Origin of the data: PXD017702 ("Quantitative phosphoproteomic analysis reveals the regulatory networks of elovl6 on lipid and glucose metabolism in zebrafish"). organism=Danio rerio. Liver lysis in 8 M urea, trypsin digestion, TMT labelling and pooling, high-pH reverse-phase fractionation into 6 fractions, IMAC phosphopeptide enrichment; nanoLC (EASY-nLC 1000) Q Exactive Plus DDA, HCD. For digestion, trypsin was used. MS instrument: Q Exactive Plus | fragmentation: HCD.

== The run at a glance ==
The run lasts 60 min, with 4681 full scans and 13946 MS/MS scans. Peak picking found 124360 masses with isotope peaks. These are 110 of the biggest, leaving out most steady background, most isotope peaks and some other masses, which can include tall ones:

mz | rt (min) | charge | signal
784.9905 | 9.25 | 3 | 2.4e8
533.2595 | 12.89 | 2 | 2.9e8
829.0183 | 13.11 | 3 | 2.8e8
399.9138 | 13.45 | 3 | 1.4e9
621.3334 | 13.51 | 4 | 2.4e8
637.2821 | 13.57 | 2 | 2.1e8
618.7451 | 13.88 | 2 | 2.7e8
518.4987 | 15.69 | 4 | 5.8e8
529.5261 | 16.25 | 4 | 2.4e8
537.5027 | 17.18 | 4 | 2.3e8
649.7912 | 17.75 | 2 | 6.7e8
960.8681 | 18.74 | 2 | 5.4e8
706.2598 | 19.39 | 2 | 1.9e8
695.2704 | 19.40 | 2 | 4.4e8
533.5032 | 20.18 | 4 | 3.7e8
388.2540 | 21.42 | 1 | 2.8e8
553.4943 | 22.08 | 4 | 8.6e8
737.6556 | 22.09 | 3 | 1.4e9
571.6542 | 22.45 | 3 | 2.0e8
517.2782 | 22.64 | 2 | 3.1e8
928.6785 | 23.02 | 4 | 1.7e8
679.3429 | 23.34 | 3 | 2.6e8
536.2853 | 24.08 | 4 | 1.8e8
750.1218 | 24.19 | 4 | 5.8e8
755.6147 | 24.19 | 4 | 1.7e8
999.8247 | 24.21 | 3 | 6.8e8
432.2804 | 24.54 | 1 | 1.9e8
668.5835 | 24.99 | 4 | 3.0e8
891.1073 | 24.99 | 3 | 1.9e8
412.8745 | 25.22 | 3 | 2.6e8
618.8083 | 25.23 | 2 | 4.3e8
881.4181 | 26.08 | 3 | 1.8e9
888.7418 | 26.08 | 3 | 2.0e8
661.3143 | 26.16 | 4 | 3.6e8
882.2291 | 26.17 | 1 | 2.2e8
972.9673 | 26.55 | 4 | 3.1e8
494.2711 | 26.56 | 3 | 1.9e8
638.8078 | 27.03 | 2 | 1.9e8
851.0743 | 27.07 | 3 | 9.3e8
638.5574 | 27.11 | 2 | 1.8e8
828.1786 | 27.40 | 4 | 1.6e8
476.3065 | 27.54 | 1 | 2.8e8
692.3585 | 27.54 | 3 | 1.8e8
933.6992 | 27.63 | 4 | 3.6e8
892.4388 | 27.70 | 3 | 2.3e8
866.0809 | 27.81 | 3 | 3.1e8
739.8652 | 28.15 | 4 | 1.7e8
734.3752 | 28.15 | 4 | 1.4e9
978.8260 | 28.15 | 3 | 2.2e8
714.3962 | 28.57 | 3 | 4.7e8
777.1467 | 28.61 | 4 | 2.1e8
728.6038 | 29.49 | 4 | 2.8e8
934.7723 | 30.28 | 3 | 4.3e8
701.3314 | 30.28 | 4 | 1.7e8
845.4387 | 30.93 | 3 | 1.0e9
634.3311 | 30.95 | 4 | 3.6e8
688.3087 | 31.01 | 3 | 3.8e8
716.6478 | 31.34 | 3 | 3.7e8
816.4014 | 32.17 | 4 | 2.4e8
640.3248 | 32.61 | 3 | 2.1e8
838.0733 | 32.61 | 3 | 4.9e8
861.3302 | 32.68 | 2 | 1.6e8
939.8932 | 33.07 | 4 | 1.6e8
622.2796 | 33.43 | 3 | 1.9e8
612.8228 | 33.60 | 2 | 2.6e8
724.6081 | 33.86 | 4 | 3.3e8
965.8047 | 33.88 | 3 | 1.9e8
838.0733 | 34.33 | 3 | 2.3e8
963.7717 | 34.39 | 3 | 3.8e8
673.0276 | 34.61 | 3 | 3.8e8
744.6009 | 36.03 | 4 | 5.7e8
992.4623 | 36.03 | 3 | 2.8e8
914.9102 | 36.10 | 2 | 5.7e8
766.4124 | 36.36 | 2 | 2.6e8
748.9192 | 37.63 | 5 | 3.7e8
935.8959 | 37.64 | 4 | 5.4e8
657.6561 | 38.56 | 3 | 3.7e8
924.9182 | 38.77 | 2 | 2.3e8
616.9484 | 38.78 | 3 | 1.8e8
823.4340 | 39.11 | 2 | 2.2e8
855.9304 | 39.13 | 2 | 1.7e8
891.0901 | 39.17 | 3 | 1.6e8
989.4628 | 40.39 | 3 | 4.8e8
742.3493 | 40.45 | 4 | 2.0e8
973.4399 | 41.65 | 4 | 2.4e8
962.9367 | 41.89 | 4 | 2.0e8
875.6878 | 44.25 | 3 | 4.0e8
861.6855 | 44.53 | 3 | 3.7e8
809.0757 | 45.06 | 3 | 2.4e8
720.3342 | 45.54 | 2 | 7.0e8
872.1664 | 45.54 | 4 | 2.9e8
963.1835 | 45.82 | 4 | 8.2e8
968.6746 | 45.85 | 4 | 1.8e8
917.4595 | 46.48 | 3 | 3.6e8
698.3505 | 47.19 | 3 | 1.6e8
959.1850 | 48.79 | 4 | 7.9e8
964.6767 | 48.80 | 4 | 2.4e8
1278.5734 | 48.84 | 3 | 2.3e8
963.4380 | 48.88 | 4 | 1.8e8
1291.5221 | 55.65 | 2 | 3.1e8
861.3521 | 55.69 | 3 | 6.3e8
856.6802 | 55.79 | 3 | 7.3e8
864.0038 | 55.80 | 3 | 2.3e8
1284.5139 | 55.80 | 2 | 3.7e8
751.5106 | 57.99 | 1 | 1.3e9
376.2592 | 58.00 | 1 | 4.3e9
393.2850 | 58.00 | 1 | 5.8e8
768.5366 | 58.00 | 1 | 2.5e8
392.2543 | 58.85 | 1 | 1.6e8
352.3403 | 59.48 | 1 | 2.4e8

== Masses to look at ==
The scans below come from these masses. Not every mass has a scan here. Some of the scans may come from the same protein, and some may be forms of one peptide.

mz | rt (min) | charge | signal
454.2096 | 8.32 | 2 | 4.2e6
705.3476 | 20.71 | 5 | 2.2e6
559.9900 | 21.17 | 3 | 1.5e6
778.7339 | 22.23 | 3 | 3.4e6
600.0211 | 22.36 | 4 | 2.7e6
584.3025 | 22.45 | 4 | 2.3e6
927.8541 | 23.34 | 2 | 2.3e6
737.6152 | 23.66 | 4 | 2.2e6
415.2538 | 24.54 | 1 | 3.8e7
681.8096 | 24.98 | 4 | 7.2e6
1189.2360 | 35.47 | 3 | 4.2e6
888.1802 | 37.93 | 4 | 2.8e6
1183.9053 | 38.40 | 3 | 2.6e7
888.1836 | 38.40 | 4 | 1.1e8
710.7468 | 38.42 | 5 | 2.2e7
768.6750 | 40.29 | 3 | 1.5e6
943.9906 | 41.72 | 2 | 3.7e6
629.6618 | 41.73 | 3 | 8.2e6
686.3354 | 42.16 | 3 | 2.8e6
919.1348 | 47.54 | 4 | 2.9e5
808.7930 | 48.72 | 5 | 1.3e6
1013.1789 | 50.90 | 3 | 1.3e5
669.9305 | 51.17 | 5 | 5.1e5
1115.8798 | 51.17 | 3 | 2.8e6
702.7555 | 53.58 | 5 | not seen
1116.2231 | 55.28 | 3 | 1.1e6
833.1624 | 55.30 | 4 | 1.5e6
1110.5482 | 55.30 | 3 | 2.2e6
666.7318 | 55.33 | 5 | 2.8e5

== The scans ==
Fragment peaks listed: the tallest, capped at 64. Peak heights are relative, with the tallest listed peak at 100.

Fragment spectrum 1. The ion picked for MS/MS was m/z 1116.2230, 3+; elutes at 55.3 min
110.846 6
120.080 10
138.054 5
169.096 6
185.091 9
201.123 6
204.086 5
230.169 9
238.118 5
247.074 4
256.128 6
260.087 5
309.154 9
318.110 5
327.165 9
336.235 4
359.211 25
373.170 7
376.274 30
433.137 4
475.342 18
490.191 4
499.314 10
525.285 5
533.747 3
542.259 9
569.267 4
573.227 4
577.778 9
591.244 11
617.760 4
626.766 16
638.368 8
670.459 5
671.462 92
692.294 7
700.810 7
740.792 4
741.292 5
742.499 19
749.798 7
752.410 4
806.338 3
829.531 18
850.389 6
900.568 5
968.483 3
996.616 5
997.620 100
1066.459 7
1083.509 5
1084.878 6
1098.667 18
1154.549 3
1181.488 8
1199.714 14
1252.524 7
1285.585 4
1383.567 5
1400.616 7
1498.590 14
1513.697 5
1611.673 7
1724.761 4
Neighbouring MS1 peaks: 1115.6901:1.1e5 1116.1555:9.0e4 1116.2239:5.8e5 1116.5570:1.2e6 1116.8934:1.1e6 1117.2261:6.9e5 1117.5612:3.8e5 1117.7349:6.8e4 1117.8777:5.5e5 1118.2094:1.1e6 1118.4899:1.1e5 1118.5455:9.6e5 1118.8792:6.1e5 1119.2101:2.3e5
Ion assignments: 376.274 (y1 +K(+229.16)); 475.342 (y2 +V); 671.462 (y4 +PV); 336.235 (y4++); 742.499 (y5 +A); 829.531 (y6 +S); 900.568 (y7 +A); 997.620 (y8 +P); 499.314 (y8++); 1098.667 (y9 +T); 1199.714 (y10 +T); 359.211 (b1 +(+229.16)-E); 850.389 (b5); 1066.459 (b7 +TD); 1181.488 (b8 +D); 1252.524 (b9 +A); 525.285 (b3-H3PO4); 638.368 (b4-H3PO4); 752.410 (b5-H3PO4); 968.483 (b7-H3PO4); 1083.509 (b8-H3PO4); 1154.549 (b9-H3PO4); 169.096 (int PA); 201.123 (int LS); 238.118 (int PAS-H2O); 256.128 (int PAS); 260.087 (int SGD); 327.165 (int PASA); 373.170 (int LSGD); 120.080 (F immonium); 230.169 (tag ion)
Peptide: (+229.16)-EPS(+79.97)LNTDDAM(+15.99)DILSGDFTTPASAPVVK(+229.16) as its M+1 isotope (confidence 50%) or (+229.16)-EPS(+79.97)LNTDDAMDILSGDFTTP(+15.99)ASAPVVK(+229.16) as its M+1 isotope (confidence 45%)

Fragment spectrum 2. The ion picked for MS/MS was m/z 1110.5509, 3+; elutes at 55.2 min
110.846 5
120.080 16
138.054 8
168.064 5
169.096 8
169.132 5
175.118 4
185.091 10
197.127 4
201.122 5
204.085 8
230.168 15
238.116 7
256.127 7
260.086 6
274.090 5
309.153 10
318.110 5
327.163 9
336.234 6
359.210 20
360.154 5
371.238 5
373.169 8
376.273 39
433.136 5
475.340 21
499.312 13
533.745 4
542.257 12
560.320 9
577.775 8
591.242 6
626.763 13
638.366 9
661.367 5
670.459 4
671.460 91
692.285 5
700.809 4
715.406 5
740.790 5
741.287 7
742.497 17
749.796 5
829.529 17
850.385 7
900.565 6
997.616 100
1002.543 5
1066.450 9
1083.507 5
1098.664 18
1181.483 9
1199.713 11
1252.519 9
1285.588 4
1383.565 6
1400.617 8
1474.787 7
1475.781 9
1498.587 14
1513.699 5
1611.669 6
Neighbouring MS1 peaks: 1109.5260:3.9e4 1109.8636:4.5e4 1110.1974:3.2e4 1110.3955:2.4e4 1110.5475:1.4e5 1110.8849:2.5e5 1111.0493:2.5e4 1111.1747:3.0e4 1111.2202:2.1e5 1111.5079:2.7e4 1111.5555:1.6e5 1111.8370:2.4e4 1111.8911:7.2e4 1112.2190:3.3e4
Ion assignments: 376.273 (y1 +K(+229.16)); 475.340 (y2 +V); 671.460 (y4 +PV); 336.234 (y4++); 742.497 (y5 +A); 829.529 (y6 +S); 900.565 (y7 +A); 997.616 (y8 +P); 499.312 (y8++); 1098.664 (y9 +T); 1199.713 (y10 +T); 359.210 (b1 +(+229.16)-E); 850.385 (b5); 1066.450 (b7 +TD); 1181.483 (b8 +D); 1252.519 (b9 +A); 1383.565 (b10 +M); 1498.587 (b11 +D); 1611.669 (b12 +I); 638.366 (b4-H3PO4); 1083.507 (b8-H3PO4); 1285.588 (b10-H3PO4); 1400.617 (b11-H3PO4); 1513.699 (b12-H3PO4); 169.096 (int PA); 169.132 (int PV-CO); 197.127 (int PV); 201.122 (int LS); 238.116 (int PAS-H2O); 256.127 (int PAS); 260.086 (int SGD); 318.110 (int DAM); 327.163 (int PASA); 360.154 (int MDI); 373.169 (int LSGD); 433.136 (int DDAM); 120.080 (F immonium); 230.168 (tag ion)
Peptide: (+229.16)-EPS(+79.97)LNTDDAMDILSGDFTTPASAPVVK(+229.16) (confidence 95%)

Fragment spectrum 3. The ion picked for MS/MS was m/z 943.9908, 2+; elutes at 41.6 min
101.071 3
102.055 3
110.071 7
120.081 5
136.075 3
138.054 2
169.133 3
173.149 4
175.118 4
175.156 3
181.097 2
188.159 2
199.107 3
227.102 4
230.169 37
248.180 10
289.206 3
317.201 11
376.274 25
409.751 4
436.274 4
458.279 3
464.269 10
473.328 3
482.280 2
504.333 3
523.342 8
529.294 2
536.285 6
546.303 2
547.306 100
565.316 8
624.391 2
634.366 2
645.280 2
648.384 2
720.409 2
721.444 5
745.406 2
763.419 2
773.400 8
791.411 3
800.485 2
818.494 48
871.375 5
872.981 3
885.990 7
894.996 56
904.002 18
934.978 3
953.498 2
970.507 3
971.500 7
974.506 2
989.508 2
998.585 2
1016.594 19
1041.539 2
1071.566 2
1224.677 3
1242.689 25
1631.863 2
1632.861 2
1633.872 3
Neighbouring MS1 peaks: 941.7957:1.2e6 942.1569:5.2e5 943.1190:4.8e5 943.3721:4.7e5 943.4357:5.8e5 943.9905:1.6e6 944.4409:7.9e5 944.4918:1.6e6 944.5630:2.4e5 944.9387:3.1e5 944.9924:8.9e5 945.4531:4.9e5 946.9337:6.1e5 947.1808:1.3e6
Ion assignments: 376.274 (y1 +K(+229.16)); 523.342 (y2 +F); 624.391 (y3 +T); 721.444 (y4 +P); 818.494 (y5 +P); 1016.594 (y7 +PT); 1242.689 (y9 +PE); 317.201 (b1 +(+229.16)-S); 464.269 (b2 +F); 645.280 (b3 +T(+79.97)); 871.375 (b5 +PE); 800.485 (y5-H2O); 998.585 (y7-H2O); 1224.677 (y9-H2O); 547.306 (b3-H3PO4); 773.400 (b5-H3PO4); 971.500 (b7-H3PO4); 289.206 (a1); 436.274 (a2); 894.996 (p-H3PO4++); 934.978 (p-H2O++); 181.097 (int PT-H2O); 199.107 (int PT); 227.102 (int PE); 102.055 (E immonium); 120.081 (F immonium); 230.169 (tag ion)
Peptide: (+229.16)-SFT(+79.97)PEPTPPTFK(+229.16) (confidence 99%)

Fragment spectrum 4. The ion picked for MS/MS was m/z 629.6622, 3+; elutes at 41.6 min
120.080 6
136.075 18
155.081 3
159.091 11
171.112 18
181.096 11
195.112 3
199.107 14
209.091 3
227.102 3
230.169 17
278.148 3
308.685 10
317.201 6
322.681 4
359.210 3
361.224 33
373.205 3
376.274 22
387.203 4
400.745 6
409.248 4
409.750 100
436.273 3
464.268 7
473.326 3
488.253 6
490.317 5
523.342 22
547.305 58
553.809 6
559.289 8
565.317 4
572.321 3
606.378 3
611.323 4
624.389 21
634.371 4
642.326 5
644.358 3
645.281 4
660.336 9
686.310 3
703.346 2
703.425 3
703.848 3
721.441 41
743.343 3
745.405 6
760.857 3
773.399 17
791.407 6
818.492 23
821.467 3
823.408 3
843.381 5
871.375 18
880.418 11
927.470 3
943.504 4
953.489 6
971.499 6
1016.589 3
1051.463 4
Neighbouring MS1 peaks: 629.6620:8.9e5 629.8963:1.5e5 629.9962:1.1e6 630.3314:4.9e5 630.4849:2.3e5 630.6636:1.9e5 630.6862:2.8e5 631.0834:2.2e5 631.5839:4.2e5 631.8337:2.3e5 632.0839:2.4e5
Same neutral mass as scan 3, in a different charge state and at about the same time. The peaks in common include that scan's b3, b5, y1, y2, y3, y4, y5 and y7.
Ion assignments: 376.274 (y1 +K(+229.16)); 523.342 (y2 +F); 624.389 (y3 +T); 721.441 (y4 +P); 361.224 (y4++); 818.492 (y5 +P); 409.750 (y5++); 1016.589 (y7 +PT); 317.201 (b1 +(+229.16)-S); 464.268 (b2 +F); 645.281 (b3 +T(+79.97)); 871.375 (b5 +PE); 606.378 (y3-H2O); 703.425 (y4-H2O); 400.745 (y5-H2O++); 703.346 (y10-H2O++); 547.305 (b3-H3PO4); 644.358 (b4-H3PO4); 773.399 (b5-H3PO4); 971.499 (b7-H3PO4); 1051.463 (b7-H2O); 436.273 (a2); 843.381 (a5); 171.112 (int PT-CO); 181.096 (int PT-H2O); 195.112 (int PP); 199.107 (int PT); 209.091 (int PE-H2O); 227.102 (int PE); 120.080 (F immonium); 230.169 (tag ion); 703.848 (y10-H2O++ isotope)
Peptide: (+229.16)-SFT(+79.97)PEPTPPTFK(+229.16) (confidence 99%)

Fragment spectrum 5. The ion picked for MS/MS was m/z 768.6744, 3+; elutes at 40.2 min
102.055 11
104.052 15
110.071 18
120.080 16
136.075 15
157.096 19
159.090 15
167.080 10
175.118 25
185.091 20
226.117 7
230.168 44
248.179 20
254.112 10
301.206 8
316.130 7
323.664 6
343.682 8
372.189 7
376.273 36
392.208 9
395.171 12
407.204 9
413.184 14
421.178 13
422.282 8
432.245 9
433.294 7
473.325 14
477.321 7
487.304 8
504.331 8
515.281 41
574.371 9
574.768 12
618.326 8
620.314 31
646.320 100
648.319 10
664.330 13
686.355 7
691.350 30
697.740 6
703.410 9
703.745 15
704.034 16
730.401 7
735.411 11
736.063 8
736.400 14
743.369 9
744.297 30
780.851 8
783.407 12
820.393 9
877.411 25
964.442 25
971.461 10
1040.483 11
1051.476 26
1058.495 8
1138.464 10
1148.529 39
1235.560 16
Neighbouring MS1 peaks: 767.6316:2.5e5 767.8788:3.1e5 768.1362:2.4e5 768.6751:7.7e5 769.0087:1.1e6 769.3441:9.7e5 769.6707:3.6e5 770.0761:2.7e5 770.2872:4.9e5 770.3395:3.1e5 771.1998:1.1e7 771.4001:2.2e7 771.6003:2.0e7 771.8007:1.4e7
Ion assignments: 175.118 (y1 +R); 407.204 (y3 +TM); 620.314 (y6 +GGV); 691.350 (y7 +A); 820.393 (y8 +E); 877.411 (y9 +G); 964.442 (y10 +S); 1051.476 (y11 +S); 1148.529 (y12 +P); 574.768 (y12++); 1235.560 (y13 +S); 780.851 (y16++ +PPM); 301.206 (b1 +(+229.16)-A); 432.245 (b2 +M); 744.297 (b4 +T(+79.97)M); 515.281 (b3-H3PO4); 646.320 (b4-H3PO4); 743.369 (b5-H3PO4); 971.461 (b7-H3PO4); 1058.495 (b8-H3PO4); 1138.464 (b8-H2O); 157.096 (int GV); 167.080 (int SP-H2O); 185.091 (int SP); 316.130 (int PMS); 413.184 (int PPMS); 102.055 (E immonium); 104.052 (M immonium); 230.168 (tag ion)
Peptide: (+229.16)-AMT(+79.97)MPPMSPSSGEAGGVTMR (confidence 99%)

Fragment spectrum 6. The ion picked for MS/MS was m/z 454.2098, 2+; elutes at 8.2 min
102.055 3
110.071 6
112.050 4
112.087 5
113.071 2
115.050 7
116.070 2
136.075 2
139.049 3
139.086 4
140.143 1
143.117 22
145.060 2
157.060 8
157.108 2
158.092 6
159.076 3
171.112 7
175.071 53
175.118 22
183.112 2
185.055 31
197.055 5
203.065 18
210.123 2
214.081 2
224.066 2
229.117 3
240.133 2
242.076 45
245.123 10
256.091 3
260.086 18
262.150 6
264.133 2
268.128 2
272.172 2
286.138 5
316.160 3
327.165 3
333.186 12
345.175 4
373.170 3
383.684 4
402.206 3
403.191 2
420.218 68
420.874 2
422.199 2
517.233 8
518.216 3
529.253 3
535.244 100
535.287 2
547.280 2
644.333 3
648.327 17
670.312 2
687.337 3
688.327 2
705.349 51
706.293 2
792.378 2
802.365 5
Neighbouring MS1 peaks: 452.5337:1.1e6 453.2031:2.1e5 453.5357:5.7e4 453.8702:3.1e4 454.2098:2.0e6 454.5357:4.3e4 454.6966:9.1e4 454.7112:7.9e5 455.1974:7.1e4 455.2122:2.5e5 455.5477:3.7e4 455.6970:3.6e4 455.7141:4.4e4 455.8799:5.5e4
Ion assignments: 175.118 (y1 +R); 262.150 (y2 +S); 333.186 (y3 +A); 420.218 (y4 +S); 535.244 (y5 +D); 268.128 (y5++); 648.327 (y6 +L); 705.349 (y7 +G); 792.378 (y8 +S); 203.065 (b2 +DS); 260.086 (b3 +G); 373.170 (b4 +L); 157.108 (y1-H2O); 158.092 (y1-NH3); 245.123 (y2-NH3); 316.160 (y3-NH3); 402.206 (y4-H2O); 403.191 (y4-NH3); 517.233 (y5-H2O); 518.216 (y5-NH3); 687.337 (y7-H2O); 688.327 (y7-NH3); 185.055 (b2-H2O); 242.076 (b3-H2O); 175.071 (a2); 345.175 (a4); 143.117 (int GL-CO); 145.060 (int SG); 159.076 (int SA); 171.112 (int GL); 229.117 (int LD); 286.138 (int GLD); 112.087 (R-NH3 immonium)
Peptide: DSGLDSASR (confidence 99%)

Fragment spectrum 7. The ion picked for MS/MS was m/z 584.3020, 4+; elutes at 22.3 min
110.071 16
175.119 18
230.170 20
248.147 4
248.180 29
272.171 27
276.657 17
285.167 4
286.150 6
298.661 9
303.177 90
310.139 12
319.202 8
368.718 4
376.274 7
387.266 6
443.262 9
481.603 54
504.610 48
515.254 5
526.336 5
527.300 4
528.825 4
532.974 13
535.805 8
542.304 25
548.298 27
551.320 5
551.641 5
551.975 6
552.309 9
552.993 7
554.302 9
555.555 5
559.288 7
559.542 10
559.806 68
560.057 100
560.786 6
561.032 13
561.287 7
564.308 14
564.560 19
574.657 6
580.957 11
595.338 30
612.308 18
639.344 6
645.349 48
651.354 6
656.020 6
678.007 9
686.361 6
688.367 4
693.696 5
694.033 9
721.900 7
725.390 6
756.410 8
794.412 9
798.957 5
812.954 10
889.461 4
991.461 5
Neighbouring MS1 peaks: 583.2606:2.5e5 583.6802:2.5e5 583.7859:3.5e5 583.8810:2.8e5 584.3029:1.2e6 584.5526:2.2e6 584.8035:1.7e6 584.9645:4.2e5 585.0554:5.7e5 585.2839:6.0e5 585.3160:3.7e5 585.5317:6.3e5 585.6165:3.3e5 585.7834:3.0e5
Ion assignments: 175.119 (y1 +R); 303.177 (y2 +Q); 515.254 (y4 +PD); 612.308 (y5 +P); 725.390 (y6 +L); 387.266 (b3++ +(+229.16)-VSK(+229.16)); 528.825 (b6++ +PGE); 443.262 (b8+++ +RD); 721.900 (b9++ +D); 481.603 (b9+++); 678.007 (b14+++); 285.167 (y2-H2O); 286.150 (y2-NH3); 794.412 (y7-H3PO4); 756.410 (b10-H3PO4++); 812.954 (b11-H3PO4++); 559.806 (p-H3PO4++++); 310.139 (int PPD); 230.170 (tag ion); 560.057 (p-H3PO4++++ isotope)
Peptide: (+229.16)-VSK(+229.16)PGERDDS(+79.97)LPPDQR (confidence 99%)

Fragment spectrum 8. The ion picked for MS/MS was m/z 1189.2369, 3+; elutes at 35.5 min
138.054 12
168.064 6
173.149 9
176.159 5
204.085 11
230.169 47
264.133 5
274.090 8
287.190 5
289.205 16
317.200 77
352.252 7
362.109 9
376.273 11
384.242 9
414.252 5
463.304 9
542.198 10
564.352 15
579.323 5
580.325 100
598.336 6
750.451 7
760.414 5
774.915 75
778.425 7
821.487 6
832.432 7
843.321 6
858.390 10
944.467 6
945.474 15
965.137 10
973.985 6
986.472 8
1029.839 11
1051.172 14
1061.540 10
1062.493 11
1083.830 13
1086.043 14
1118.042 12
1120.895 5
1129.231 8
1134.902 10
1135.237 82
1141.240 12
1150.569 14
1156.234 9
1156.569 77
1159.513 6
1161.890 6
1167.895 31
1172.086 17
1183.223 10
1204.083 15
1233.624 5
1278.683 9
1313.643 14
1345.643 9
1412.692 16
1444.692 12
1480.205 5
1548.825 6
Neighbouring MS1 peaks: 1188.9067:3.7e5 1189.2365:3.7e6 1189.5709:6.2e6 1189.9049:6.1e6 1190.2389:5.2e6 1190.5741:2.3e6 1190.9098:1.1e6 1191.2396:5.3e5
Ion assignments: 376.273 (y1 +K(+229.16)); 463.304 (y2 +S); 564.352 (y3 +T); 750.451 (y5 +SV); 821.487 (y6 +A); 1278.683 (y10); 1548.825 (y12 +NR); 774.915 (y12++); 832.432 (y13++ +D); 945.474 (y15++ +PE); 1118.042 (y18++ +PTM(+15.99)); 1204.083 (y20++ +TA); 1345.643 (y23++ +PAD); 1444.692 (y25++ +PT); 1083.830 (y28+++ +PPS(+79.97)); 317.200 (b1 +(+229.16)-S); 414.252 (b2 +P); 1159.513 (b9); 1086.043 (y18-CH4SO++); 1172.086 (y20-CH4SO++); 1313.643 (y23-CH4SO++); 1412.692 (y25-CH4SO++); 580.325 (b4-H3PO4); 778.425 (b6-H3PO4); 858.390 (b6-H2O); 1061.540 (b9-H3PO4); 1233.624 (b11-H3PO4); 289.205 (a1); 1156.569 (p-H3PO4+++); 1167.895 (p-CH4SO+++); 1183.223 (p-H2O+++); 362.109 (int PPS(+79.97)); 230.169 (tag ion)
Peptide: (+229.16)-SPPS(+79.97)PTPADTAPTM(+15.99)PEDNRPSSWASVTSK(+229.16) (confidence 80%) or (+229.16)-SPPSPT(+79.97)PADTAPTM(+15.99)PEDNRPSSWASVTSK(+229.16) (confidence 20%)

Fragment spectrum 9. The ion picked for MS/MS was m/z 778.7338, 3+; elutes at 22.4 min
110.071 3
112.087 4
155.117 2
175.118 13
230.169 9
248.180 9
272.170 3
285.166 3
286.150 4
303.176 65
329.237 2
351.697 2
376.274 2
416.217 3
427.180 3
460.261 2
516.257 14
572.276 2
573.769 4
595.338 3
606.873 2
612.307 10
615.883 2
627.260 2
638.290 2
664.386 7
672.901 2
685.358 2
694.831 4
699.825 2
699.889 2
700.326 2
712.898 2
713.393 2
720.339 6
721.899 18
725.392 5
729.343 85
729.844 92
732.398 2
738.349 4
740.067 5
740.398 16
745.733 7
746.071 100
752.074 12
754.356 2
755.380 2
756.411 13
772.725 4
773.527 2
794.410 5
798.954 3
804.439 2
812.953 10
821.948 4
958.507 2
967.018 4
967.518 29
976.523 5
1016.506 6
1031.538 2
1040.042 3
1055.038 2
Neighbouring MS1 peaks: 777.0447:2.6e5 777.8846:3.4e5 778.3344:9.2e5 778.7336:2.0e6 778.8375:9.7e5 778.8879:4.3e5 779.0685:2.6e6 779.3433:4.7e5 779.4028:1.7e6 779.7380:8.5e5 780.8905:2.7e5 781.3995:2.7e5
The same neutral mass as scan 7, in a different charge state and at about the same time. Recurring here: that scan's b9++, y1, y2, y5 and y6.
Ion assignments: 175.118 (y1 +R); 303.176 (y2 +Q); 612.307 (y5 +PPD); 725.392 (y6 +L); 329.237 (b1 +(+229.16)-V); 773.527 (b3 +SK(+229.16)); 606.873 (b7++); 664.386 (b8++ +D); 721.899 (b9++ +D); 1016.506 (b14++); 285.166 (y2-H2O); 286.150 (y2-NH3); 794.410 (y7-H3PO4); 712.898 (b9-H2O++); 713.393 (b9-NH3++); 756.411 (b10-H3PO4++); 812.953 (b11-H3PO4++); 967.518 (b14-H3PO4++); 1031.538 (b15-H3PO4++); 746.071 (p-H3PO4+++); 772.725 (p-H2O+++); 112.087 (R-NH3 immonium); 230.169 (tag ion)
Peptide: (+229.16)-VSK(+229.16)PGERDDS(+79.97)LPPDQR (confidence 99%)

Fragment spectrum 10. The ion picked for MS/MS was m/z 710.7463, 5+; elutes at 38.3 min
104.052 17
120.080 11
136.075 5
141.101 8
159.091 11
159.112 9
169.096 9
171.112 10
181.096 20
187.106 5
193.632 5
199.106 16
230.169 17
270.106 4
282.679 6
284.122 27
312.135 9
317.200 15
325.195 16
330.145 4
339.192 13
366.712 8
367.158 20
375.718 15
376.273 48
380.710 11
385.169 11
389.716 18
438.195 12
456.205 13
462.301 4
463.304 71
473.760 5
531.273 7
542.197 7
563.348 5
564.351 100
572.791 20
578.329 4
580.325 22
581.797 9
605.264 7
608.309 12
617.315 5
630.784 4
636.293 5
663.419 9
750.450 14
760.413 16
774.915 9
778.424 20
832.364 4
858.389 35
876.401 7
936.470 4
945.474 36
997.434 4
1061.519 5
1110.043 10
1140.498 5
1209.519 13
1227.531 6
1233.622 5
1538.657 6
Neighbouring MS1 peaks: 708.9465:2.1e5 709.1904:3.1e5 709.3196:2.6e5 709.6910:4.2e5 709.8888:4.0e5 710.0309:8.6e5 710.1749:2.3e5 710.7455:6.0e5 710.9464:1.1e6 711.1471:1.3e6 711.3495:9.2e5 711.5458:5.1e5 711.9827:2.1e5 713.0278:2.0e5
Ion assignments: 376.273 (y1 +K(+229.16)); 463.304 (y2 +S); 564.351 (y3 +T); 282.679 (y3++); 663.419 (y4 +V); 750.450 (y5 +S); 774.915 (y12++); 945.474 (y15++ +PED); 1061.519 (y17++ +TM); 1110.043 (y18++ +P); 317.200 (b1 +(+229.16)-S); 876.401 (b6); 936.470 (y15-H2O++); 580.325 (b4-H3PO4); 778.424 (b6-H3PO4); 858.389 (b6-H2O); 1233.622 (b11-H3PO4); 141.101 (int PA-CO); 159.112 (int SV-CO); 169.096 (int PA); 171.112 (int PT-CO); 181.096 (int PT-H2O); 187.106 (int SV); 199.106 (int PT); 284.122 (int PAD); 312.135 (int PTM-H2O); 330.145 (int PTM); 385.169 (int TPAD); 456.205 (int PADTA); 104.052 (M immonium); 159.091 (W immonium); 230.169 (tag ion)
Peptide: (+229.16)-SPPS(+79.97)PTPADTAPTMPEDNRPSSWASVTSK(+229.16) (confidence 90%)

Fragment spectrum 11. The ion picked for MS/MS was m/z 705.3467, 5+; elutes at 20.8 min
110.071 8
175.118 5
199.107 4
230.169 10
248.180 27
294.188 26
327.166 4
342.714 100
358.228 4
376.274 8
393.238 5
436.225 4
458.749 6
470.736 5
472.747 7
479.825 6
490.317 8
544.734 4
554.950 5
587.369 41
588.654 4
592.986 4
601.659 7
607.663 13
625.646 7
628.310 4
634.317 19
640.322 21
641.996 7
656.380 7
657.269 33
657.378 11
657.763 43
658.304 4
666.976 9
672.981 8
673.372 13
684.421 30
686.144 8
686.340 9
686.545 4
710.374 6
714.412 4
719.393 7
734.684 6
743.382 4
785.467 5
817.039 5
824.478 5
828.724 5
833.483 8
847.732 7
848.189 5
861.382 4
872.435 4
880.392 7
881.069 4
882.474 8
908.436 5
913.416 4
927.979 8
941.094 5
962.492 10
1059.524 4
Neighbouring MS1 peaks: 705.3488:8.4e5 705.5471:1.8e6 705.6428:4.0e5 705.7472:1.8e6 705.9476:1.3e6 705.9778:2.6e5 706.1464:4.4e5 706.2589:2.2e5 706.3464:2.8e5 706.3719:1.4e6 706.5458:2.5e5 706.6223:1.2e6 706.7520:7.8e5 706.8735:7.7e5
Ion assignments: -
Peptide: no confident match

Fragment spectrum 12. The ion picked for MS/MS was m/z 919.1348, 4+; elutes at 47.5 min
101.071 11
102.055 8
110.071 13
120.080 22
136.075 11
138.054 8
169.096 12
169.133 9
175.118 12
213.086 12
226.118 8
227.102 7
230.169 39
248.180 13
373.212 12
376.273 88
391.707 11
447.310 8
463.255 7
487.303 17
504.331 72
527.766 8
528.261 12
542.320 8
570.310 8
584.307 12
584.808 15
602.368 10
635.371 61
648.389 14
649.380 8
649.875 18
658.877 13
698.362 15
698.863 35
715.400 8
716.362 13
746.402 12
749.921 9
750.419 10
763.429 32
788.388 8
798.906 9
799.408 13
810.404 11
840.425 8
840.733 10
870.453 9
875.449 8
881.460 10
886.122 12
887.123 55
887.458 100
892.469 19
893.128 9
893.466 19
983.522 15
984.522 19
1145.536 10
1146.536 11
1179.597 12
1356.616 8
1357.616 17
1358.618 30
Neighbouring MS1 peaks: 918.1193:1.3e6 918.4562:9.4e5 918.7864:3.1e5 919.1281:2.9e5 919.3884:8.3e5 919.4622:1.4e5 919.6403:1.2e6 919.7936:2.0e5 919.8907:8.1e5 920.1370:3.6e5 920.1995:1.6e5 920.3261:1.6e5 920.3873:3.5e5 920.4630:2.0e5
Ion assignments: -
Peptide: no confident match

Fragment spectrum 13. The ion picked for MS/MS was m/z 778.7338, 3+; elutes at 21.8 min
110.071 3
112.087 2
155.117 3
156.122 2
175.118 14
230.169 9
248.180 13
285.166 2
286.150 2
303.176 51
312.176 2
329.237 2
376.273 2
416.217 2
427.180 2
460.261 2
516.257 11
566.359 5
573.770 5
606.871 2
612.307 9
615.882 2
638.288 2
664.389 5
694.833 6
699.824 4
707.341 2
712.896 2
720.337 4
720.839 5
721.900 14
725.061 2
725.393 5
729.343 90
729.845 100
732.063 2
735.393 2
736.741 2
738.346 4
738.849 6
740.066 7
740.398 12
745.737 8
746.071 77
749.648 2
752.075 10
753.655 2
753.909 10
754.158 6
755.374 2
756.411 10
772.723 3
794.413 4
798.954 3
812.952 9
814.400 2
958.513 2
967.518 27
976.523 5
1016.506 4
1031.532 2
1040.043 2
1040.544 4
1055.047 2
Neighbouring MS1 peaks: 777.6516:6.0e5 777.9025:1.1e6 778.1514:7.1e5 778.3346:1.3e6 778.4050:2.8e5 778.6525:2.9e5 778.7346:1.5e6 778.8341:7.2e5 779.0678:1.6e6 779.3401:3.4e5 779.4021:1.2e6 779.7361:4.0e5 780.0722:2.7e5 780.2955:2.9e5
Same precursor as scan 9. Shared peaks include scan 9's b7++, b8++, b9++, b14++, y1, y2, y5 and y6.
Ion assignments: 175.118 (y1 +R); 303.176 (y2 +Q); 612.307 (y5 +PPD); 725.393 (y6 +L); 329.237 (b1 +(+229.16)-V); 606.871 (b7++); 664.389 (b8++ +D); 721.900 (b9++ +D); 1016.506 (b14++); 285.166 (y2-H2O); 286.150 (y2-NH3); 794.413 (y7-H3PO4); 712.896 (b9-H2O++); 756.411 (b10-H3PO4++); 812.952 (b11-H3PO4++); 967.518 (b14-H3PO4++); 746.071 (p-H3PO4+++); 772.723 (p-H2O+++); 112.087 (R-NH3 immonium); 230.169 (tag ion)
Peptide: (+229.16)-VSK(+229.16)PGERDDS(+79.97)LPPDQR (confidence 99%)

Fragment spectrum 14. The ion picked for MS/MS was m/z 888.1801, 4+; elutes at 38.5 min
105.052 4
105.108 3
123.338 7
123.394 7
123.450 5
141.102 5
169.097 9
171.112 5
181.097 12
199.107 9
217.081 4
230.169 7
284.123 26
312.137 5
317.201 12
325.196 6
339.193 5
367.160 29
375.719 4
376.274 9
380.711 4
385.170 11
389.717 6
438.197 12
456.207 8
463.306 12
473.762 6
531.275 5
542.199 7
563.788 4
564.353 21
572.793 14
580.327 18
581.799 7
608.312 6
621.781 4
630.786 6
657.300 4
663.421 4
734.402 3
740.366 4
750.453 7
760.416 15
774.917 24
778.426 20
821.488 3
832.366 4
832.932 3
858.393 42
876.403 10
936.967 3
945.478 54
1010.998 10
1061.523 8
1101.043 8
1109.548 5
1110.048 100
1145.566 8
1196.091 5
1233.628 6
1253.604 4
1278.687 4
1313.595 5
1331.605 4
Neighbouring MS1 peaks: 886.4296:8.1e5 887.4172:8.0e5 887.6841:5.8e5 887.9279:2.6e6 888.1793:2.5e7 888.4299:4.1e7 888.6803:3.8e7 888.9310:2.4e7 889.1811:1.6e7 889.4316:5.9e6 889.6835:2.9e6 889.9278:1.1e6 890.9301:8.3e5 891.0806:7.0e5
The same neutral mass as scan 10, in a different charge state and at about the same time. The peaks in common include that scan's y2, y3, y4, y5, y12++, y15++, y17++ and y18++.
Ion assignments: 376.274 (y1 +K(+229.16)); 463.306 (y2 +S); 564.353 (y3 +T); 663.421 (y4 +V); 750.453 (y5 +S); 821.488 (y6 +A); 1278.687 (y10); 774.917 (y12++ +NR); 945.478 (y15++ +PED); 1010.998 (y16++ +M); 1061.523 (y17++ +T); 1110.048 (y18++ +P); 740.366 (y18+++); 1145.566 (y19++ +A); 1196.091 (y20++ +T); 1253.604 (y21++ +D); 317.201 (b1 +(+229.16)-S); 876.403 (b6); 1331.605 (b11); 936.967 (y15-NH3++); 1101.043 (y18-H2O++); 580.327 (b4-H3PO4); 778.426 (b6-H3PO4); 858.393 (b6-H2O); 1233.628 (b11-H3PO4); 1313.595 (b11-H2O); 141.102 (int PA-CO); 169.097 (int PA); 171.112 (int PT-CO); 181.097 (int PT-H2O); 199.107 (int PT); 217.081 (int DT); 284.123 (int PAD); 385.170 (int TPAD); 456.207 (int PADTA); 230.169 (tag ion)
Peptide: (+229.16)-SPPS(+79.97)PTPADTAPTMPEDNRPSSWASVTSK(+229.16) (confidence 95%)

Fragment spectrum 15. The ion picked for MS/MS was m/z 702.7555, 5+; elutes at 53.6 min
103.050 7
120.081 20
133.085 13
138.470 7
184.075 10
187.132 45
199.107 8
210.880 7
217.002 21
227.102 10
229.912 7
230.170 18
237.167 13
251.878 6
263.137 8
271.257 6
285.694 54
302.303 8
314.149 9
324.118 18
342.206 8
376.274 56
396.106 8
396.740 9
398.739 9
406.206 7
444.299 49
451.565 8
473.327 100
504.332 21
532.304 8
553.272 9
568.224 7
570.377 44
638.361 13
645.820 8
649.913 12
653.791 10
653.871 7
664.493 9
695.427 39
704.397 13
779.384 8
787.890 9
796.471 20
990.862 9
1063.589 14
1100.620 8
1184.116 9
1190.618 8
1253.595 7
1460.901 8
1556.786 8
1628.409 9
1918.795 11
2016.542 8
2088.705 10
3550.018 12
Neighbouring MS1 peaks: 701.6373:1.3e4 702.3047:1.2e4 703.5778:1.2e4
Ion assignments: 376.274 (y1 +K(+229.16)); 473.327 (y2 +P); 237.167 (y2++); 570.377 (y3 +P); 285.694 (y3++); 796.471 (y5 +PE); 398.739 (y5++); 444.299 (b2 +(+229.16)-TI); 695.427 (b5 +PPG); 1100.620 (b9-H3PO4); 1556.786 (b13-H3PO4); 199.107 (int PE-CO); 227.102 (int PE); 120.081 (F immonium); 230.170 (tag ion)
Peptide: (+229.16)-TIPPGPPQT(+79.97)PDEDPFSALGDTLSAPEPPK(+229.16) (confidence 65%) or (+229.16)-TIPPGPPQTPDEDPFSALGDTLS(+79.97)APEPPK(+229.16) (confidence 10%) or (+229.16)-TIPPGPPQTPDEDPFS(+79.97)ALGDTLSAPEPPK(+229.16) (confidence 10%) or (+229.16)-TIPPGPPQTPDEDPFSALGDT(+79.97)LSAPEPPK(+229.16) (confidence 5%)

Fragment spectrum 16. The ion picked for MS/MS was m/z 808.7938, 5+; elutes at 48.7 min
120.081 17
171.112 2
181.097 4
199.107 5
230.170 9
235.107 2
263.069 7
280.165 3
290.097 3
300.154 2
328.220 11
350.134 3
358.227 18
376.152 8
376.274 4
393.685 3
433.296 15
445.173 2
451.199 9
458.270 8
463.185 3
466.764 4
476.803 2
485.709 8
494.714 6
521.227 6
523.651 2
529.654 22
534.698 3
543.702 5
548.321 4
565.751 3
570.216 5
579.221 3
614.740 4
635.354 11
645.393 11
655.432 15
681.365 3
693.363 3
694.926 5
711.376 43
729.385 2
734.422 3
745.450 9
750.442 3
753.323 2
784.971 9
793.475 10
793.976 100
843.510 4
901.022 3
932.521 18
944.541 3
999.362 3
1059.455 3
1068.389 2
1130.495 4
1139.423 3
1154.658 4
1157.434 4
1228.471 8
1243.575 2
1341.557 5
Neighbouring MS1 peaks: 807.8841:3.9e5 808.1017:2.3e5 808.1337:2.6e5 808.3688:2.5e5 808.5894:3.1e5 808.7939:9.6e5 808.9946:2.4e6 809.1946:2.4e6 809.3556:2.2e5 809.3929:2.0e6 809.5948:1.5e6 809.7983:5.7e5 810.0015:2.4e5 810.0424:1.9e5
Ion assignments: 376.274 (y1 +K(+229.16)); 433.296 (y2 +G); 548.321 (y3 +D); 635.354 (y4 +S); 734.422 (y5 +V); 932.521 (y7 +PT); 466.764 (y7++); 645.393 (y8++ +K(+229.16)); 694.926 (y9++ +V); 745.450 (y10++ +T); 793.976 (y11++ +P); 529.654 (y11+++); 843.510 (y12++ +V); 901.022 (y13++ +D); 944.541 (y14++ +S); 358.227 (b1 +(+229.16)-Q); 999.362 (b6); 1157.434 (b8 +SA); 1228.471 (b9 +A); 1341.557 (b10 +L); 784.971 (y11-H2O++); 1068.389 (b7-H2O); 1059.455 (b8-H3PO4); 1139.423 (b8-H2O); 1130.495 (b9-H3PO4); 1243.575 (b10-H3PO4); 171.112 (int PT-CO); 181.097 (int PT-H2O); 199.107 (int PT); 235.107 (int FS); 263.069 (int M(+15.99)D); 290.097 (int SSD); 300.154 (int ALD); 350.134 (int SDF); 376.152 (int LDM(+15.99)); 463.185 (int DM(+15.99)LS); 655.432 (int PTVK(+229.16)); 120.081 (F immonium); 230.170 (tag ion)
Peptide: (+229.16)-QPS(+79.97)M(+15.99)DDSAALDM(+15.99)LSSDFSDVPTVK(+229.16)PTVSDGK(+229.16) (confidence 99%)

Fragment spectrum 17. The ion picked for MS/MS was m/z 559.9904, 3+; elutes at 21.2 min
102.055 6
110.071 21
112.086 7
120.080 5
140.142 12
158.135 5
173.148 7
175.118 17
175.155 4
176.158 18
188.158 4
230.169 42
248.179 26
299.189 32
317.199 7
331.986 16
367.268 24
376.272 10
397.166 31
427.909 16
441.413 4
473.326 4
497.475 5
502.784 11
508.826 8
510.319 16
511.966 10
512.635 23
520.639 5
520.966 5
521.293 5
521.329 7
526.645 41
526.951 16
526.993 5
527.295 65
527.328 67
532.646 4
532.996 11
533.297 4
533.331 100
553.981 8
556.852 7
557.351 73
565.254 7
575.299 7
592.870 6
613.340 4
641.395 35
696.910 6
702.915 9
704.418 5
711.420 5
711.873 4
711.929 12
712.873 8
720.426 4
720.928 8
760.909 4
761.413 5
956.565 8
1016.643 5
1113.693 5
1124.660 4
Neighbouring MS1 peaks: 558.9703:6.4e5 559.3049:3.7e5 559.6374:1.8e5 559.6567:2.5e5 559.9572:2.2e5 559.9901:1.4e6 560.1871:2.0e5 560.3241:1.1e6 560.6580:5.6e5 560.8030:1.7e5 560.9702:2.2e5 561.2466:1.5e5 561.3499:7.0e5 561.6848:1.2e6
Ion assignments: 376.272 (y1 +K(+229.16)); 367.268 (y2++ +K(+229.16)); 1016.643 (y5 +PAD); 508.826 (y5++); 1113.693 (y6 +P); 557.351 (y6++); 592.870 (y7++ +A); 641.395 (y8++ +P); 397.166 (b1 +(+229.16)-S(+79.97)); 565.254 (b3 +PA); 527.328 (p-H3PO4+++); 553.981 (p-H2O+++); 230.169 (tag ion)
Peptide: (+229.16)-S(+79.97)PAPPADK(+229.16)K(+229.16) (confidence 99%)

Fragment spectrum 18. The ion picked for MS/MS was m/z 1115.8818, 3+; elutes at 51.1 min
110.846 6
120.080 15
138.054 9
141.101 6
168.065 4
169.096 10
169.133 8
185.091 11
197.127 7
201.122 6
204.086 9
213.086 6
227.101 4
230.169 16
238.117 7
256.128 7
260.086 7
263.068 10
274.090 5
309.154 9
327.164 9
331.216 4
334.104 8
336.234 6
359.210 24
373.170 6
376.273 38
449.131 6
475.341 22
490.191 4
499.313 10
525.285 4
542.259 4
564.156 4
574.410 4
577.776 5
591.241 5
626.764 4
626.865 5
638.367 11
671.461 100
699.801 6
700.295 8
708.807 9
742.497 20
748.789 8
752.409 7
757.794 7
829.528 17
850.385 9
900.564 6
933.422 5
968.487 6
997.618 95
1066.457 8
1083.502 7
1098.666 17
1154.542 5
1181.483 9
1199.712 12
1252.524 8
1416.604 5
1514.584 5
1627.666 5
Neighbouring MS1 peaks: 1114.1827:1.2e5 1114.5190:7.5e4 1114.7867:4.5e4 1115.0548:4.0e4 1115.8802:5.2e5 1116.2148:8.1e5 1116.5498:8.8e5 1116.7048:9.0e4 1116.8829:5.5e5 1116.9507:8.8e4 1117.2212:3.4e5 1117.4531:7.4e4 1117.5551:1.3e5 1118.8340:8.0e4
Compared with scan 2, this peptide measures about 15.99 Da heavier. The peaks in common include scan 2's y4++, y5, y6, y7, y8, y8++, y9 and y10. Shifted by that mass: that scan's b11 to 1514.584, b12 to 1627.666.
Ion assignments: 376.273 (y1 +K(+229.16)); 475.341 (y2 +V); 574.410 (y3 +V); 671.461 (y4 +P); 336.234 (y4++); 742.497 (y5 +A); 829.528 (y6 +S); 900.564 (y7 +A); 997.618 (y8 +P); 499.313 (y8++); 1098.666 (y9 +T); 1199.712 (y10 +T); 359.210 (b1 +(+229.16)-E); 850.385 (b5); 1066.457 (b7 +TD); 1181.483 (b8 +D); 1252.524 (b9 +A); 1514.584 (b11 +M(+15.99)D); 1627.666 (b12 +I); 525.285 (b3-H3PO4); 638.367 (b4-H3PO4); 752.409 (b5-H3PO4); 933.422 (b6-H2O); 968.487 (b7-H3PO4); 1083.502 (b8-H3PO4); 1154.542 (b9-H3PO4); 1416.604 (b11-H3PO4); 331.216 (a1); 141.101 (int PA-CO); 169.096 (int PA); 169.133 (int PV-CO); 197.127 (int PV); 201.122 (int LS); 238.117 (int PAS-H2O); 256.128 (int PAS); 260.086 (int SGD); 263.068 (int M(+15.99)D); 327.164 (int PASA); 334.104 (int DAM(+15.99)); 373.170 (int LSGD); 449.131 (int DDAM(+15.99)); 120.080 (F immonium); 230.169 (tag ion)
Peptide: (+229.16)-EPS(+79.97)LNTDDAM(+15.99)DILSGDFTTPASAPVVK(+229.16) (confidence 99%)

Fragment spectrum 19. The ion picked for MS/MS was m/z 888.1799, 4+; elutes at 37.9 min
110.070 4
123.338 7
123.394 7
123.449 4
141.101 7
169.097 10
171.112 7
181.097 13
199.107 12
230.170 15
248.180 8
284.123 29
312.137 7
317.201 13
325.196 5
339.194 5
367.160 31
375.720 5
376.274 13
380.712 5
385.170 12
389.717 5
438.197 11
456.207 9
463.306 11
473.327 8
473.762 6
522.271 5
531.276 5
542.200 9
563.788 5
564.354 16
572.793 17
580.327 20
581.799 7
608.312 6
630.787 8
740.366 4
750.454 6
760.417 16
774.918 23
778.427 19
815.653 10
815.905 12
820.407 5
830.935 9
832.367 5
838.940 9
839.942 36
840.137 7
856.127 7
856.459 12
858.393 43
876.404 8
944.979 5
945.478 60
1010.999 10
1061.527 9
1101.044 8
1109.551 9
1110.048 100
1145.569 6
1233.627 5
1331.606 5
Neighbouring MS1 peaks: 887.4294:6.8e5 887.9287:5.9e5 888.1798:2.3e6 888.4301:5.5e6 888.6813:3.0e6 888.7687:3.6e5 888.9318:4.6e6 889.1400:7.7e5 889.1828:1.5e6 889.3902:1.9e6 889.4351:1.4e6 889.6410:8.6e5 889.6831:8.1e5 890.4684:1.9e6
The same precursor as scan 14. The peaks in common include scan 14's y5, y12++, y15++, y16++, y17++, y18++, y18+++ and y19++.
Ion assignments: 376.274 (y1 +K(+229.16)); 463.306 (y2 +S); 564.354 (y3 +T); 750.454 (y5 +SV); 774.918 (y12++); 945.478 (y15++ +PED); 1010.999 (y16++ +M); 1061.527 (y17++ +T); 1110.048 (y18++ +P); 740.366 (y18+++); 1145.569 (y19++ +A); 317.201 (b1 +(+229.16)-S); 876.404 (b6); 1331.606 (b11); 1101.044 (y18-H2O++); 580.327 (b4-H3PO4); 778.427 (b6-H3PO4); 858.393 (b6-H2O); 1233.627 (b11-H3PO4); 141.101 (int PA-CO); 169.097 (int PA); 171.112 (int PT-CO); 181.097 (int PT-H2O); 199.107 (int PT); 284.123 (int PAD); 385.170 (int TPAD); 456.207 (int PADTA); 230.170 (tag ion)
Peptide: (+229.16)-SPPS(+79.97)PTPADTAPTMPEDNRPSSWASVTSK(+229.16) (confidence 90%)

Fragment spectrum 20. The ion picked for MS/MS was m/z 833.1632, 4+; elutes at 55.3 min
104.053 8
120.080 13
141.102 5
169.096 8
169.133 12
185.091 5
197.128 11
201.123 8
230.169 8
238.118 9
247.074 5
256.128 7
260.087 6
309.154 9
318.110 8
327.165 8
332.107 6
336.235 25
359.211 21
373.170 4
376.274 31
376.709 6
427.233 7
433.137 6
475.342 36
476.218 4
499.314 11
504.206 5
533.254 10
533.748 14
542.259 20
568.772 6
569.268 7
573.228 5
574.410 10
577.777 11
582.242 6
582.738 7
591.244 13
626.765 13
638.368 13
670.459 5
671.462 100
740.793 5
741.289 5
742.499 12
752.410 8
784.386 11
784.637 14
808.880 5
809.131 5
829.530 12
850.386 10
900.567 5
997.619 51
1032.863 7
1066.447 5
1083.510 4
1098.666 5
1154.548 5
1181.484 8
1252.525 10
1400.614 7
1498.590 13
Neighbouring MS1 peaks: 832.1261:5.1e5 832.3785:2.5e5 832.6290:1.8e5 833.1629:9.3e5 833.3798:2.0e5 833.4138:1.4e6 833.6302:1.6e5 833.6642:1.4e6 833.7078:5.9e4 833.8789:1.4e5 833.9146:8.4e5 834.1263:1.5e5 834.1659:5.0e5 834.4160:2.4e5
The same neutral mass as scan 2, in a different charge state and at about the same time. Shared peaks include scan 2's y4, y4++, y5, y6, y7, y8, y8++ and y9.
Ion assignments: 376.274 (y1 +K(+229.16)); 475.342 (y2 +V); 574.410 (y3 +V); 671.462 (y4 +P); 336.235 (y4++); 742.499 (y5 +A); 829.530 (y6 +S); 900.567 (y7 +A); 997.619 (y8 +P); 499.314 (y8++); 1098.666 (y9 +T); 359.211 (b1 +(+229.16)-E); 850.386 (b5); 1181.484 (b8 +TDD); 1252.525 (b9 +A); 1498.590 (b11 +MD); 638.368 (b4-H3PO4); 752.410 (b5-H3PO4); 1083.510 (b8-H3PO4); 1154.548 (b9-H3PO4); 1400.614 (b11-H3PO4); 141.102 (int PA-CO); 169.096 (int PA); 169.133 (int PV-CO); 197.128 (int PV); 201.123 (int LS); 238.118 (int PAS-H2O); 247.074 (int MD); 256.128 (int PAS); 260.087 (int SGD); 318.110 (int DAM); 327.165 (int PASA); 332.107 (int TDD); 373.170 (int LSGD); 433.137 (int DDAM); 104.053 (M immonium); 120.080 (F immonium); 230.169 (tag ion)
Peptide: (+229.16)-EPS(+79.97)LNTDDAMDILSGDFTTPASAPVVK(+229.16) (confidence 99%)

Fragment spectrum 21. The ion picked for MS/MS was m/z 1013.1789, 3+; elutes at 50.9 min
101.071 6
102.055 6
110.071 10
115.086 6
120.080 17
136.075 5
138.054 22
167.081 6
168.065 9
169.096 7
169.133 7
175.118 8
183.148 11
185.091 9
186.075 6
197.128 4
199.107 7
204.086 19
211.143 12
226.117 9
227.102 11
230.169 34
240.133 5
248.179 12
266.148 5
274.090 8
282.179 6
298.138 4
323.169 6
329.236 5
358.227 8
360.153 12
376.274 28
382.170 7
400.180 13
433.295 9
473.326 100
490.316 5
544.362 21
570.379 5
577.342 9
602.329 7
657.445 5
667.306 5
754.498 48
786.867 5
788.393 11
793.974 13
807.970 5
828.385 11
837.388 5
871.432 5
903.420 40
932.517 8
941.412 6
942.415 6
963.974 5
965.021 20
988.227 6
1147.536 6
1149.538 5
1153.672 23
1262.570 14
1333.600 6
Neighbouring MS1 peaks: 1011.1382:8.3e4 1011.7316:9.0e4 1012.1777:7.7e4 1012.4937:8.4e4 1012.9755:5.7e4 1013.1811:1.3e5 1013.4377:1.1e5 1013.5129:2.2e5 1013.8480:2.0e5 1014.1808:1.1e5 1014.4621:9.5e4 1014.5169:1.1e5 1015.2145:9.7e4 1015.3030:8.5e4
Ion assignments: 376.274 (y1 +K(+229.16)); 473.326 (y2 +P); 544.362 (y3 +A); 657.445 (y4 +L); 754.498 (y5 +P); 1153.672 (y9); 577.342 (y9++); 329.236 (b1 +(+229.16)-V); 602.329 (b4 +SAD); 788.393 (b6 +AD); 903.420 (b7 +D); 1147.536 (b9 +PF); 1262.570 (b10 +D); 1333.600 (b11 +A); 167.081 (int PS-H2O); 169.096 (int AP); 183.148 (int LP-CO); 185.091 (int PS); 211.143 (int LP); 226.117 (int QP); 282.179 (int PLA); 360.153 (int DPF); 400.180 (int PSSQ); 101.071 (Q immonium); 120.080 (F immonium); 230.169 (tag ion)
Peptide: (+229.16)-VSADADDPFDALS(+79.97)GTLPSSQPLAPK(+229.16) (confidence 90%) or (+229.16)-VSADADDPFDALSGT(+79.97)LPSSQPLAPK(+229.16) (confidence 10%)

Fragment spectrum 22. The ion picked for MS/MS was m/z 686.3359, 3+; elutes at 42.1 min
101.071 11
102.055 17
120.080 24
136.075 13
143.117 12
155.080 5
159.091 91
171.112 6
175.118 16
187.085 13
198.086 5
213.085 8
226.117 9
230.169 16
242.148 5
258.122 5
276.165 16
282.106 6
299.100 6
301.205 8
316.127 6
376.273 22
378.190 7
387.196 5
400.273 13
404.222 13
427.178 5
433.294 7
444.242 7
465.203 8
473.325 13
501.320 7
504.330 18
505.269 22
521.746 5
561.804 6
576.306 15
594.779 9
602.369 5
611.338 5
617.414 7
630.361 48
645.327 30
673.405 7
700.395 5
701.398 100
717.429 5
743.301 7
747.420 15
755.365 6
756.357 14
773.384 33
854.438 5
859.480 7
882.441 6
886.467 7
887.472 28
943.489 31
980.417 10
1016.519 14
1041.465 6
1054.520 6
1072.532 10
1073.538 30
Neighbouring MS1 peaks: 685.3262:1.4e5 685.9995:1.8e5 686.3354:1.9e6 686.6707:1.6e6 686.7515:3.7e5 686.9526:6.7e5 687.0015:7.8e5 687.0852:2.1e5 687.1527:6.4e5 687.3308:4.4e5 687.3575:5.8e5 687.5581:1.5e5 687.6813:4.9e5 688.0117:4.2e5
Ion assignments: 175.118 (y1 +R); 276.165 (y2 +T); 404.222 (y3 +Q); 505.269 (y4 +T); 576.306 (y5 +A); 743.301 (y6 +S(+79.97)); 1041.465 (y9 +GLQ); 301.205 (b1 +(+229.16)-A); 400.273 (b2 +V); 501.320 (b3 +T); 630.361 (b4 +E); 701.398 (b5 +A); 887.472 (b6 +W); 1016.519 (b7 +E); 1073.538 (b8 +G); 387.196 (y3-NH3); 645.327 (y6-H3PO4); 773.384 (y7-H3PO4); 427.178 (y7-H2O++); 886.467 (y8-H3PO4); 943.489 (y9-H3PO4); 1072.532 (y10-H3PO4); 473.325 (a3); 602.369 (a4); 673.405 (a5); 859.480 (a6); 143.117 (int GL-CO); 171.112 (int GL); 242.148 (int LQ); 258.122 (int AW); 316.127 (int WE); 101.071 (Q immonium); 102.055 (E immonium); 159.091 (W immonium); 230.169 (tag ion)
Peptide: (+229.16)-AVTEAWEGLQS(+79.97)ATQTR (confidence 99%)

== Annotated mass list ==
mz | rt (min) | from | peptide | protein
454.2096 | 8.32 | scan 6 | DSGLDSASR | sptbn2
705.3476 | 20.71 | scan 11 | no label | -
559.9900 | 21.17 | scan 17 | (+229.16)-S(+79.97)PAPPADK(+229.16)K(+229.16) | cast
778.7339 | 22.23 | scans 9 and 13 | (+229.16)-VSK(+229.16)PGERDDS(+79.97)LPPDQR | cast
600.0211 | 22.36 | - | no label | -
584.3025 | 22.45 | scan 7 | (+229.16)-VSK(+229.16)PGERDDS(+79.97)LPPDQR | cast
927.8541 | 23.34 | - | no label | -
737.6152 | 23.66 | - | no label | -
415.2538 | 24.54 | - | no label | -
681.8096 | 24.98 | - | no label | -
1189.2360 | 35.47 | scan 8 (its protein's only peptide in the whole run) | (+229.16)-SPPS(+79.97)PTPADTAPTM(+15.99)PEDNRPSSWASVTSK(+229.16) (site uncertain) | g3bp1 (rests on one peptide)
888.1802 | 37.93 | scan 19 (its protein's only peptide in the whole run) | (+229.16)-SPPS(+79.97)PTPADTAPTMPEDNRPSSWASVTSK(+229.16) | g3bp1 (rests on one peptide)
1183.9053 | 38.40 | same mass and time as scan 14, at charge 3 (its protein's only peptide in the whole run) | (+229.16)-SPPS(+79.97)PTPADTAPTMPEDNRPSSWASVTSK(+229.16) | g3bp1 (rests on one peptide)
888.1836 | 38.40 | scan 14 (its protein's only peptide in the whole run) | (+229.16)-SPPS(+79.97)PTPADTAPTMPEDNRPSSWASVTSK(+229.16) | g3bp1 (rests on one peptide)
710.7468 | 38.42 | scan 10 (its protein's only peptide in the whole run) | (+229.16)-SPPS(+79.97)PTPADTAPTMPEDNRPSSWASVTSK(+229.16) | g3bp1 (rests on one peptide)
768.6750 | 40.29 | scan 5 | (+229.16)-AMT(+79.97)MPPMSPSSGEAGGVTMR | sptbn2
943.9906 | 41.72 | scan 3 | (+229.16)-SFT(+79.97)PEPTPPTFK(+229.16) | cast
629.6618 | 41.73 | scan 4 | (+229.16)-SFT(+79.97)PEPTPPTFK(+229.16) | cast
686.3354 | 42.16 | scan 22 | (+229.16)-AVTEAWEGLQS(+79.97)ATQTR | sptbn2
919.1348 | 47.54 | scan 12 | no label | -
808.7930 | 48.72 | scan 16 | (+229.16)-QPS(+79.97)M(+15.99)DDSAALDM(+15.99)LSSDFSDVPTVK(+229.16)PTVSDGK(+229.16) | cast
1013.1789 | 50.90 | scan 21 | (+229.16)-VSADADDPFDALS(+79.97)GTLPSSQPLAPK(+229.16) (site uncertain) | cast
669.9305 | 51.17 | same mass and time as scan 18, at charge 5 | (+229.16)-EPS(+79.97)LNTDDAM(+15.99)DILSGDFTTPASAPVVK(+229.16) | cast
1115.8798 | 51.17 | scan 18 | (+229.16)-EPS(+79.97)LNTDDAM(+15.99)DILSGDFTTPASAPVVK(+229.16) | cast
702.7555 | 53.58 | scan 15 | (+229.16)-TIPPGPPQT(+79.97)PDEDPFSALGDTLSAPEPPK(+229.16) (site uncertain) | cast
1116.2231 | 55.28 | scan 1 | (+229.16)-EPS(+79.97)LNTDDAM(+15.99)DILSGDFTTPASAPVVK(+229.16) as its M+1 isotope (site uncertain) | cast
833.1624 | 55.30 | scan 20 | (+229.16)-EPS(+79.97)LNTDDAMDILSGDFTTPASAPVVK(+229.16) | cast
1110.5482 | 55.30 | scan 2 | (+229.16)-EPS(+79.97)LNTDDAMDILSGDFTTPASAPVVK(+229.16) | cast
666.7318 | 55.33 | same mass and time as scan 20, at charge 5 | (+229.16)-EPS(+79.97)LNTDDAMDILSGDFTTPASAPVVK(+229.16) | cast

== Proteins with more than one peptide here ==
- Scans 1, 2, 3, 4, 7, 9, 13, 15, 16, 17, 18, 20 and 21: 7 peptides of Calpastatin (cast, A0A8M3ALB2). These scans cover residues 179-203, 329-337, 427-453, 504-532, 696-711 and 732-774 of its 845 residues.
- Scans 5, 6 and 22: 3 peptides of Spectrin beta chain (sptbn2, A0AB32TRJ9). These scans cover residues 1896-1911, 2209-2217 and 2359-2378 of its 2398 residues.